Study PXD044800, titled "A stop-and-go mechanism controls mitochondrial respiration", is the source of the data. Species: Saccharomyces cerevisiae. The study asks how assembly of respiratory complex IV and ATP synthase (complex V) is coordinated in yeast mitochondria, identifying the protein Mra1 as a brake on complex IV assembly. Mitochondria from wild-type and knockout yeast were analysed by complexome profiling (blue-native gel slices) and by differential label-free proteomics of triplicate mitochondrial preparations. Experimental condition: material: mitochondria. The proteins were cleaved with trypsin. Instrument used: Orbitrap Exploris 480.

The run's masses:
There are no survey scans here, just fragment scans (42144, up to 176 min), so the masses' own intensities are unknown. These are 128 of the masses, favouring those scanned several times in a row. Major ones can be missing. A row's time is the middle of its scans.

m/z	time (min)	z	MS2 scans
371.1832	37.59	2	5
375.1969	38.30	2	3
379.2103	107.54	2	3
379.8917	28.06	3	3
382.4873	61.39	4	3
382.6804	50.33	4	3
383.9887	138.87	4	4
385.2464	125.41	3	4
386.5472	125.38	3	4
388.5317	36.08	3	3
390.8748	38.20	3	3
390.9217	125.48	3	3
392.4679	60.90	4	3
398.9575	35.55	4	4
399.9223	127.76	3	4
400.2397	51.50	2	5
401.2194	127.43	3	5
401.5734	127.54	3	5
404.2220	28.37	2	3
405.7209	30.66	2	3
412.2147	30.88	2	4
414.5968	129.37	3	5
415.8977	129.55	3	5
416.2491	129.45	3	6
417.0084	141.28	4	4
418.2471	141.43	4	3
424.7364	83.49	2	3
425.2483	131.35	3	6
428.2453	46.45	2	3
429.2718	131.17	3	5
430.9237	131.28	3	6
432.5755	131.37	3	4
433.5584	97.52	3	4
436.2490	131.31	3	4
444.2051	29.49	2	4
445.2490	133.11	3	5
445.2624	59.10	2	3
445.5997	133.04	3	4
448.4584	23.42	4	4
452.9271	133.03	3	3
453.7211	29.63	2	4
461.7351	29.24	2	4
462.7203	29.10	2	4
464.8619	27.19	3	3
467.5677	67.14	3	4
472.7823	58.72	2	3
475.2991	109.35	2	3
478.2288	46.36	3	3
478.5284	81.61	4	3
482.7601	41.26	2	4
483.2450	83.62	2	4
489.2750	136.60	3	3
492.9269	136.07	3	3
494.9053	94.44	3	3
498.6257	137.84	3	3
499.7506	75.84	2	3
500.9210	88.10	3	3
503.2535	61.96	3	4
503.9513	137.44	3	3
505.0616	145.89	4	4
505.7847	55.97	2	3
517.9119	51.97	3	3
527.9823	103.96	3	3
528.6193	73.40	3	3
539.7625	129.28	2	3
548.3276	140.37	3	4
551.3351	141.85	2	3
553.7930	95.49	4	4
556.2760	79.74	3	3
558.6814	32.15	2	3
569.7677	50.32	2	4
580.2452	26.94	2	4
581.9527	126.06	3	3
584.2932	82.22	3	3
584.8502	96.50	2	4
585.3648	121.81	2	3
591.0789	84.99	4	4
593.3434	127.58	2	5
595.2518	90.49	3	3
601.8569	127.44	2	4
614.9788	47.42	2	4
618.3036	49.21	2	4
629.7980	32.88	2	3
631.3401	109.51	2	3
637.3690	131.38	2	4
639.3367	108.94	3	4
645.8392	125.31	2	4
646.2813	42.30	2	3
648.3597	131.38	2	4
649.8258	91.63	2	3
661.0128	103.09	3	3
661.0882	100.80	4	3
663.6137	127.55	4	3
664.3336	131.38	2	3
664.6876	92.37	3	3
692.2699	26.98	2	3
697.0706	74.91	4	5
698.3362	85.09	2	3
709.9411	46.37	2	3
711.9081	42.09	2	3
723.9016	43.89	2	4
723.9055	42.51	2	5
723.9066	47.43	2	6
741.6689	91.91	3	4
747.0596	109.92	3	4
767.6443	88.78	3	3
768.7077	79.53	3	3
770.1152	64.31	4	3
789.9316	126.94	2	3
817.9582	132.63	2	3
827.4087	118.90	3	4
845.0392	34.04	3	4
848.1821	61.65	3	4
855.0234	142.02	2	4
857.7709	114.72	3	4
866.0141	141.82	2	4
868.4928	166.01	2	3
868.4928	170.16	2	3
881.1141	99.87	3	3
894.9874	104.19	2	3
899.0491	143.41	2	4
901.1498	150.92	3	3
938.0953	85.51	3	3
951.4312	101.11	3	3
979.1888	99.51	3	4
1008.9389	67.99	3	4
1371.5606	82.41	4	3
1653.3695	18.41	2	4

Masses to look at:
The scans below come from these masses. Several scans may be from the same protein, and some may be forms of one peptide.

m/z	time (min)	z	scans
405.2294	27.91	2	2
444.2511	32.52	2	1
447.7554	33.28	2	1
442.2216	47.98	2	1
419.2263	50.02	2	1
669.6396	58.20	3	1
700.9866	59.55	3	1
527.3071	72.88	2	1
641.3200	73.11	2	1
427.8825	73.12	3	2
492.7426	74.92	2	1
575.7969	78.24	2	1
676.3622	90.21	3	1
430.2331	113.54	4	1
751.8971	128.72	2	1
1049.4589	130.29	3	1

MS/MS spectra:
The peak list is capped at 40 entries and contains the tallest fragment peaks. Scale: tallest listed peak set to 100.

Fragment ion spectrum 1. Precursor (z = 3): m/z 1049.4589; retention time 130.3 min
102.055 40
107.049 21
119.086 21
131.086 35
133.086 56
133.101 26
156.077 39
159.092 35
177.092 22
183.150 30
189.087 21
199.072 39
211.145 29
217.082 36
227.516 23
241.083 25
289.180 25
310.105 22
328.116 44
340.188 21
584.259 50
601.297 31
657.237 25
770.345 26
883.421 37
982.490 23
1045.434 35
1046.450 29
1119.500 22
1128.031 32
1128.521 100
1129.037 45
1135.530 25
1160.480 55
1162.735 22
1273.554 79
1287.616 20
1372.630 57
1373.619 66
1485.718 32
Fragment ions: 156.077 = y1 +H, 601.297 = y5, 1045.434 = y9, 1160.480 = y10 +D, 1273.554 = y11 +L, 1372.630 = y12 +V, 1485.718 = y13 +L, 1128.031 = y19++, 584.259 = y5-NH3, 1119.500 = y19-NH3++, 657.237 = b6-H2O, 102.055 = a1, 340.188 = int. EPI, 770.345 = int. PIEEDW, 159.092 = W immonium
Ranked matches:
- ETEEGESEPIEEDWLVLDDAEETKESH isolated at M+1 (good)
From: a variant or close relative of ATP synthase subunit H, mitochondrial (ATP14, Q12349)

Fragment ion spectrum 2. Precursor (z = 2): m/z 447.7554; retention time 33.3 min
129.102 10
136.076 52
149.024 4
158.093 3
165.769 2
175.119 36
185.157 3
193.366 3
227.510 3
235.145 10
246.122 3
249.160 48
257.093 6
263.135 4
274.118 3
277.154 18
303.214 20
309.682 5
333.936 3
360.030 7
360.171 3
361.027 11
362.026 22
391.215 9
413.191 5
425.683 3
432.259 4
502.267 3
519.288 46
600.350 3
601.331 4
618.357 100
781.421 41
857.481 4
Fragment ions: 175.119 = y1 +R, 303.214 = y2 +K, 432.259 = y3 +E, 519.288 = y4 +S, 618.357 = y5 +V, 309.682 = y5++, 781.421 = y6 +Y, 391.215 = y6++, 277.154 = b2 +LY, 158.093 = y1-NH3, 600.350 = y5-H2O, 601.331 = y5-NH3, 249.160 = a2, 136.076 = Y immonium
Ranked matches:
- LYVSEKR (firm)
From: Mitochondrial 15S rRNA processing factor CCM1 (CCM1, P48237)

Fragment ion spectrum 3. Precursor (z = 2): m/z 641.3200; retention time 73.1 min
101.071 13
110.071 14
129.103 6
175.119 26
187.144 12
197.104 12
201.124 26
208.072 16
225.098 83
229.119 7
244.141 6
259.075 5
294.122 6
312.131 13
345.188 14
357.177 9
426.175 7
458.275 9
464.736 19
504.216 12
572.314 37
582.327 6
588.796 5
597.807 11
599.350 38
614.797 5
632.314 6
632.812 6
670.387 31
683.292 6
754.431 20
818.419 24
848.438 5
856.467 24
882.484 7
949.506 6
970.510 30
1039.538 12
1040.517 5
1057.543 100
Fragment ions: 175.119 = y1 +R, 599.350 = y5, 670.387 = y6 +A, 856.467 = y7 +W, 970.510 = y8 +N, 1057.543 = y9 +S, 597.807 = y10++ +H, 225.098 = b2 +SH, 312.131 = b3 +S, 426.175 = b4 +N, 683.292 = b6 +WA, 582.327 = y5-NH3, 1039.538 = y9-H2O, 1040.517 = y9-NH3, 588.796 = y10-H2O++, 294.122 = b3-H2O, 197.104 = a2, 632.314 = precursor-H2O++, 632.812 = precursor-NH3++, 201.124 = int. ID-CO, 229.119 = int. ID, 110.071 = H immonium
Ranked matches:
- SHSNWAPVIDR (firm)
From: Mitochondrial 15S rRNA processing factor CCM1 (CCM1, P48237)

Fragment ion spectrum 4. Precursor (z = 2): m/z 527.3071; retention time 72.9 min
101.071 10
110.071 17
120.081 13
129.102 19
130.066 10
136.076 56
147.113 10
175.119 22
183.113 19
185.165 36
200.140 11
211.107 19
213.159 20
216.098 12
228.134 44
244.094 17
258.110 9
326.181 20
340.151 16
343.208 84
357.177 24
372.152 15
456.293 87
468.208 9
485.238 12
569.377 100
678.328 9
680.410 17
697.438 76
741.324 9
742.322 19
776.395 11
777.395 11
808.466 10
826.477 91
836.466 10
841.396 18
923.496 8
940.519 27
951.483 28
Fragment ions: 175.119 = y1 +R, 343.208 = y3 +PA, 456.293 = y4 +L, 569.377 = y5 +I, 697.438 = y6 +Q, 826.477 = y7 +E, 940.519 = y8 +N, 228.134 = b2 +LN, 357.177 = b3 +E, 485.238 = b4 +Q, 326.181 = y3-NH3, 680.410 = y6-NH3, 923.496 = y8-NH3, 211.107 = b2-NH3, 340.151 = b3-NH3, 468.208 = b4-NH3, 200.140 = a2, 216.098 = int. NE-CO, 244.094 = int. NE, 258.110 = int. EQ, 372.152 = int. NEQ, 101.071 = Q immonium
Ranked matches:
- LNEQILPAR (firm)
From: Methyltransferase OMS1, mitochondrial (OMS1, Q06668)

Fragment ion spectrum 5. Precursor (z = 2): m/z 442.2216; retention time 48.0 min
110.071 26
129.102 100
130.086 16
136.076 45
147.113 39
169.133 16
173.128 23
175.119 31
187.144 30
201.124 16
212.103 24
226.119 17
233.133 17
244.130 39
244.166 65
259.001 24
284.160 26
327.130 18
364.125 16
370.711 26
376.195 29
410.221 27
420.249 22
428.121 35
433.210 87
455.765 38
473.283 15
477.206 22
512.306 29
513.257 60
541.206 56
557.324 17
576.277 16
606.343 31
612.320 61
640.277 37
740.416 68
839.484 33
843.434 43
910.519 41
Fragment ions: 147.113 = y1 +K, 244.166 = y2 +P, 428.121 = b3 +[Formyl]-M[Oxidation]DH, 541.206 = b4 +L, 640.277 = b5 +V, 129.102 = y1-H2O, 130.086 = y1-NH3, 364.125 = b3-CH4SO, 477.206 = b4-CH4SO, 576.277 = b5-CH4SO, 410.221 = precursor-CH4SO++, 433.210 = precursor-H2O++, 110.071 = H immonium
Ranked matches:
- [Formyl]-M[Oxidation]DHLVPK (fair)
From: Mitochondrial 15S rRNA processing factor CCM1 (CCM1, P48237), if the peptide is right

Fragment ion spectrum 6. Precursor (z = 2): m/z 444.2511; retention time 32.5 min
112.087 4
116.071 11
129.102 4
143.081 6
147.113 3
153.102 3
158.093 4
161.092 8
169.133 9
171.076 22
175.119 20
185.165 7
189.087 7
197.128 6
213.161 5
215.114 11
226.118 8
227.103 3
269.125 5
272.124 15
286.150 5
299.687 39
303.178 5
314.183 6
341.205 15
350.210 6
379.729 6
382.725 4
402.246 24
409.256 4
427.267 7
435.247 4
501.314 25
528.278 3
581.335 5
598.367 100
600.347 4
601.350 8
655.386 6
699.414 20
Fragment ions: 175.119 = y1 +R, 303.178 = y2 +Q, 402.246 = y3 +V, 501.314 = y4 +V, 598.367 = y5 +P, 299.687 = y5++, 699.414 = y6 +T, 350.210 = y6++, 189.087 = b2 +ST, 158.093 = y1-NH3, 286.150 = y2-NH3, 581.335 = y5-NH3, 341.205 = y6-H2O++, 171.076 = b2-H2O, 272.124 = b3-H2O, 161.092 = a2, 435.247 = precursor-H2O++, 169.133 = int. PV-CO, 197.128 = int. PV, 112.087 = R-NH3 immonium
Ranked matches:
- STTPVVQR (firm)
From: Protein MSS51, mitochondrial (MSS51, P32335)

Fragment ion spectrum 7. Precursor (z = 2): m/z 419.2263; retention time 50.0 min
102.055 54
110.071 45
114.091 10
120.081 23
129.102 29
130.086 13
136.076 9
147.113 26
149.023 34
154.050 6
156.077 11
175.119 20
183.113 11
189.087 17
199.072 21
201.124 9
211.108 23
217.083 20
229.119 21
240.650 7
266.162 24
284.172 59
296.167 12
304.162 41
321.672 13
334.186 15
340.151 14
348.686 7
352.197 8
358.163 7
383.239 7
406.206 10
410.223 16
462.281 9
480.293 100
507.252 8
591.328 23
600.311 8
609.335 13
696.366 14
Fragment ions: -
Ranked matches: no confident match

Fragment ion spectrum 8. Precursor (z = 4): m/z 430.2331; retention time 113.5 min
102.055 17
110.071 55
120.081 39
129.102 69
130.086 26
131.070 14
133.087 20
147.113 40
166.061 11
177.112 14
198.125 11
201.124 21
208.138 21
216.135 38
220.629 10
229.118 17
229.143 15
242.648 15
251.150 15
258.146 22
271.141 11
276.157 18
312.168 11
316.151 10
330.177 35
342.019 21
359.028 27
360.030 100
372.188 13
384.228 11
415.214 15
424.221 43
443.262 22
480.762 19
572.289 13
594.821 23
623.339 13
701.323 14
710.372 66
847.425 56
Fragment ions: 147.113 = y1 +K, 276.157 = y2 +E, 623.339 = y5 +SFL, 312.168 = y5++, 710.372 = y6 +S, 847.425 = y7 +H, 424.221 = y7++, 480.762 = y8++ +I, 594.821 = y10++ +DL, 216.135 = b2 +SK, 330.177 = b3 +N, 443.262 = b4 +L, 129.102 = y1-H2O, 130.086 = y1-NH3, 258.146 = y2-H2O, 415.214 = y7-H2O++, 198.125 = b2-H2O, 201.124 = int. LS, 229.118 = int. DL, 251.150 = int. IH, 316.151 = int. LSD, 102.055 = E immonium, 110.071 = H immonium, 120.081 = F immonium
Ranked matches:
- SKNLSDLIHSSFLEK (firm)
From: Mitochondrial 15S rRNA processing factor CCM1 (CCM1, P48237)

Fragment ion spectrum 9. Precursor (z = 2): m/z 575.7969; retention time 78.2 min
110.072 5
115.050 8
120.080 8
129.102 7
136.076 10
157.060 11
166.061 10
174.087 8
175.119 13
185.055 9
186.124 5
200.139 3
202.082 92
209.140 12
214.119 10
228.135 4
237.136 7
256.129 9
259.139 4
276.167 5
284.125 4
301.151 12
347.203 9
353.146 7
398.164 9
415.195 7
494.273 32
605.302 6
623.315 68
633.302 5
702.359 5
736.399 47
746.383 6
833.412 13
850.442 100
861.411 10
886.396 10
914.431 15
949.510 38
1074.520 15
Fragment ions: 175.119 = y1 +R, 276.167 = y2 +T, 347.203 = y3 +A, 494.273 = y4 +F, 623.315 = y5 +E, 736.399 = y6 +I, 850.442 = y7 +N, 949.510 = y8 +V, 202.082 = b2 +SN, 301.151 = b3 +V, 415.195 = b4 +N, 259.139 = y2-NH3, 605.302 = y5-H2O, 833.412 = y7-NH3, 185.055 = b2-NH3, 284.125 = b3-NH3, 398.164 = b4-NH3, 174.087 = a2, 186.124 = int. NV-CO, 200.139 = int. NI-CO, 214.119 = int. NV, 228.135 = int. NI, 120.080 = F immonium
Ranked matches:
- SNVNIEFATR (firm)
From: Non-selective voltage-gated ion channel 1 (POR1, P04840)

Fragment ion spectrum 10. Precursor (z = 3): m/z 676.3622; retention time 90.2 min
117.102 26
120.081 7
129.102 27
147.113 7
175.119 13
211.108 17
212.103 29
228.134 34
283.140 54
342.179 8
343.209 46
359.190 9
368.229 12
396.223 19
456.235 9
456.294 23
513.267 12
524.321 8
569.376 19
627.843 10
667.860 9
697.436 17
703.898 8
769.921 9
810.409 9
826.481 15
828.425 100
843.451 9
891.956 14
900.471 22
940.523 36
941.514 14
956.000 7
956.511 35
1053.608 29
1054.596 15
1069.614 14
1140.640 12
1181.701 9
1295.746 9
Compared with scan 4, the neutral mass is about 973.47 Da heavier. Shared peaks include scan 4's y1, y3, y4, y5, y6, y7 and y8.
Fragment ions: 175.119 = y1 +R, 343.209 = y3 +PA, 456.294 = y4 +L, 569.376 = y5 +I, 697.436 = y6 +Q, 826.481 = y7 +E, 940.523 = y8 +N, 1053.608 = y9 +L, 1181.701 = y10 +K, 1295.746 = y11 +N, 769.921 = y13++ +DQ, 843.451 = y14++ +F, 900.471 = y15++ +N, 228.134 = b2 +VQ, 342.179 = b3 +N, 703.898 = y12-NH3++, 891.956 = y15-NH3++, 211.108 = b2-NH3, 120.081 = F immonium
Ranked matches:
- VQNFDQNKLNEQILPAR (firm)
From: Methyltransferase OMS1, mitochondrial (OMS1, Q06668)

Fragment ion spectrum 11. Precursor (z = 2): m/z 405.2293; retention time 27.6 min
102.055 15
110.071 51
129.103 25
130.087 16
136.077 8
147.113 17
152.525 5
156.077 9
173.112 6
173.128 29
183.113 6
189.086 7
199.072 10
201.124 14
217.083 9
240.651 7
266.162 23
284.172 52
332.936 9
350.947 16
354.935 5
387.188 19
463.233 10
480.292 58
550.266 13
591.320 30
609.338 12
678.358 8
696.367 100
Fragment ions: 147.113 = y1 +K, 284.172 = y2 +H, 480.292 = y4 +PV, 240.651 = y4++, 609.338 = y5 +E, 696.367 = y6 +S, 201.124 = b2 +LS, 129.103 = y1-H2O, 130.087 = y1-NH3, 266.162 = y2-H2O, 591.320 = y5-H2O, 678.358 = y6-H2O, 183.113 = b2-H2O, 173.128 = a2, 189.086 = int. SE-CO, 199.072 = int. SE-H2O, 217.083 = int. SE, 463.233 = int. EPVH, 102.055 = E immonium, 110.071 = H immonium
Ranked matches:
- LSEPVHK (firm)
From: Non-selective voltage-gated ion channel 1 (POR1, P04840)

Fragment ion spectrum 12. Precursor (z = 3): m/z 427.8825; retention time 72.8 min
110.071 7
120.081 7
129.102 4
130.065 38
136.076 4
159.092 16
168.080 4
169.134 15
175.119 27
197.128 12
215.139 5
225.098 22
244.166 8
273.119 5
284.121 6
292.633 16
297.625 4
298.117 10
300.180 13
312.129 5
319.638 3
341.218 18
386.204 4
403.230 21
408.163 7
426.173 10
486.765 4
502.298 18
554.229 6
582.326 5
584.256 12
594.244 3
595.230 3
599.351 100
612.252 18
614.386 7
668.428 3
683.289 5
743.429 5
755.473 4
The same neutral mass as scan 3, at another charge and at about the same time. Shared peaks include scan 3's b2, b3, b4, b6, y1 and y5.
Fragment ions: 175.119 = y1 +R, 403.230 = y3 +ID, 502.298 = y4 +V, 599.351 = y5 +P, 300.180 = y5++, 225.098 = b2 +SH, 312.129 = b3 +S, 426.173 = b4 +N, 612.252 = b5 +W, 683.289 = b6 +A, 273.119 = y2-NH3, 386.204 = y3-NH3, 582.326 = y5-NH3, 408.163 = b4-H2O, 594.244 = b5-H2O, 595.230 = b5-NH3, 297.625 = b5-H2O++, 298.117 = b5-NH3++, 584.256 = a5, 169.134 = int. PV-CO, 197.128 = int. PV, 110.071 = H immonium, 159.092 = W immonium
Ranked matches:
- SHSNWAPVIDR (firm)
From: Mitochondrial 15S rRNA processing factor CCM1 (CCM1, P48237)

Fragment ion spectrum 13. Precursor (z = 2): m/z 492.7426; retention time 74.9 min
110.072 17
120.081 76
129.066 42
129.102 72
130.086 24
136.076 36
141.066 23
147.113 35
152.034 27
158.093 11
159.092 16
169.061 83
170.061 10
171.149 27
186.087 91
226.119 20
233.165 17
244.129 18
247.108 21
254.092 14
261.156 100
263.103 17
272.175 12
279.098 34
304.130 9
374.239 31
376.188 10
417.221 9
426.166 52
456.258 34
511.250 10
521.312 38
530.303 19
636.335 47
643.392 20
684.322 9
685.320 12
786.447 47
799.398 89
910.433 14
Fragment ions: 147.113 = y1 +K, 261.156 = y2 +N, 374.239 = y3 +I, 521.312 = y4 +F, 636.335 = y5 +D, 799.398 = y6 +Y, 186.087 = b2 +GQ, 129.102 = y1-H2O, 130.086 = y1-NH3, 244.129 = y2-NH3, 910.433 = y7-NH3, 169.061 = b2-NH3, 158.093 = a2, 263.103 = int. DF, 279.098 = int. YD, 376.188 = int. DFI, 426.166 = int. YDF, 120.081 = F immonium, 136.076 = Y immonium
Ranked matches:
- GQYDFINK (firm)
From: Methyltransferase OMS1, mitochondrial (OMS1, Q06668)

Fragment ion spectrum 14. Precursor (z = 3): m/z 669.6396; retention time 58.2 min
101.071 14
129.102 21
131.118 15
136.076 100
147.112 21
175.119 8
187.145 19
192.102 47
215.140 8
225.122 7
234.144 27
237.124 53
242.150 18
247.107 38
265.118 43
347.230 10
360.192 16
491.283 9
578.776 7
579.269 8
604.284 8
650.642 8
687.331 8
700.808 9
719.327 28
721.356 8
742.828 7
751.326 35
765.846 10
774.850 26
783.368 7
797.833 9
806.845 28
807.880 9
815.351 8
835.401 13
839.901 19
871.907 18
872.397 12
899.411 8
Fragment ions: 147.112 = y1 +K, 234.144 = y2 +S, 347.230 = y3 +L, 491.283 = y5 +GS, 899.411 = y8 +NM[Oxidation]M[Oxidation], 578.776 = y10++ +EK, 700.808 = y12++ +ED, 751.326 = y13++ +T, 815.351 = y14++ +Q, 871.907 = y15++ +L, 265.118 = b2 +YT, 129.102 = y1-H2O, 721.356 = y7-CH4SO, 835.401 = y8-CH4SO, 742.828 = y13-NH3++, 806.845 = y14-NH3++, 839.901 = y15-CH4SO++, 247.107 = b2-H2O, 360.192 = b3-H2O, 719.327 = b6-NH3, 237.124 = a2, 187.145 = int. TL-CO, 215.140 = int. TL, 242.150 = int. LQ, 101.071 = Q immonium, 136.076 = Y immonium
Ranked matches:
- YTLQTEDEKNM[Oxidation]M[Oxidation]GSLSK (firm)
From: Mitochondrial 15S rRNA processing factor CCM1 (CCM1, P48237)

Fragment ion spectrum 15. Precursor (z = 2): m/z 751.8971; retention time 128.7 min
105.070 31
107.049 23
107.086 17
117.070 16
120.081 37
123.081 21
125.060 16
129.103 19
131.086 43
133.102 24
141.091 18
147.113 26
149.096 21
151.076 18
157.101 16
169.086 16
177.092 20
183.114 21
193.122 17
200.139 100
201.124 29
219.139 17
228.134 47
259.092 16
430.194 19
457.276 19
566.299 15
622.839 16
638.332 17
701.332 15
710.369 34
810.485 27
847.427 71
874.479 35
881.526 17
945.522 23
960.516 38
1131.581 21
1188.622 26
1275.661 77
Against scan 8, the neutral mass is about 215.12 Da lighter. The peaks in common include that scan's y1, y6 and y7. Shifted by that mass: scan 8's b4 to 228.134 (b2 here).
Fragment ions: 147.113 = y1 +K, 710.369 = y6, 847.427 = y7 +H, 960.516 = y8 +I, 1188.622 = y10 +DL, 1275.661 = y11 +S, 638.332 = y11++, 228.134 = b2 +NL, 430.194 = b4 +SD, 129.103 = y1-H2O, 200.139 = a2, 183.114 = int. LS-H2O, 201.124 = int. LS, 120.081 = F immonium
Ranked matches:
- NLSDLIHSSFLEK (firm)
From: Mitochondrial 15S rRNA processing factor CCM1 (CCM1, P48237)

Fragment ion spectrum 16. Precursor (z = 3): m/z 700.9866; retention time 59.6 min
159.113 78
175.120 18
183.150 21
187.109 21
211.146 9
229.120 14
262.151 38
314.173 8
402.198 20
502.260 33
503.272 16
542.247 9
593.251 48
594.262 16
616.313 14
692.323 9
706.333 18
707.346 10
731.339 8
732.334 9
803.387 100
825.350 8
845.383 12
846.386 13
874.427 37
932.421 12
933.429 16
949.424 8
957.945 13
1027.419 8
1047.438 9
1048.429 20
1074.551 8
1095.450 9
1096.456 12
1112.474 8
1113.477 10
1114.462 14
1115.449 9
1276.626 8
Fragment ions: 175.120 = y1 +R, 262.151 = y2 +S, 593.251 = y5 +SED, 706.333 = y6 +I, 803.387 = y7 +P, 402.198 = y7++, 874.427 = y8 +A, 1074.551 = y10 +SI, 1276.626 = y12 +SN[Deamidated], 187.109 = b2 +SV, 825.350 = b8, 1027.419 = b10 +SN[Deamidated], 1114.462 = b11 +S, 949.424 = y18-NH3++, 159.113 = a2, 183.150 = int. PI-CO, 211.146 = int. PI, 542.247 = int. PISED
Ranked matches:
- SVNSDGHQSN[Deamidated]SIAPISEDSR (good)
- SVN[Deamidated]SDGHQSNSIAPISEDSR (speculative)
Same sequence; the site is what is uncertain.
From: Mitochondrial 15S rRNA processing factor CCM1 (CCM1, P48237)

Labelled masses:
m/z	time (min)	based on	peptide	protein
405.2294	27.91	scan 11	LSEPVHK	POR1
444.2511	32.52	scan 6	STTPVVQR	MSS51
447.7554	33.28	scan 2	LYVSEKR	CCM1
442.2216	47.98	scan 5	[Formyl]-M[Oxidation]DHLVPK (uncertain)	CCM1, if the peptide is right
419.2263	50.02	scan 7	unassigned	-
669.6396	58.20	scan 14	YTLQTEDEKNM[Oxidation]M[Oxidation]GSLSK	CCM1
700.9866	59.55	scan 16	SVNSDGHQSN[Deamidated]SIAPISEDSR (site uncertain)	CCM1
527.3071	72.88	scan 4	LNEQILPAR	OMS1
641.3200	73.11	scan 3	SHSNWAPVIDR	CCM1
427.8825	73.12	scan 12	SHSNWAPVIDR	CCM1
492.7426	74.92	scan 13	GQYDFINK	OMS1
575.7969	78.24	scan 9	SNVNIEFATR	POR1
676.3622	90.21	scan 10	VQNFDQNKLNEQILPAR	OMS1
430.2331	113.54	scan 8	SKNLSDLIHSSFLEK	CCM1
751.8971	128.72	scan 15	NLSDLIHSSFLEK	CCM1
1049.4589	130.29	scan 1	ETEEGESEPIEEDWLVLDDAEETKESH isolated at M+1	a variant or close relative of ATP14

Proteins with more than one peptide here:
- Scans 2, 3, 8, 12, 14, 15 and 16: 6 peptides of Mitochondrial 15S rRNA processing factor CCM1 (CCM1, P48237). These scans cover residues 34-50, 82-101, 117-131 and 158-175 of its 864 residues. Scan 5 may belong here too.
- Scans 4, 10 and 13: 3 peptides of Methyltransferase OMS1, mitochondrial (OMS1, Q06668). These scans cover residues 188-204 and 365-372 of its 471 residues.
- Scans 9 and 11: 2 peptides of Non-selective voltage-gated ion channel 1 (POR1, P04840). These scans cover residues 215-224 and 268-274 of its 283 residues.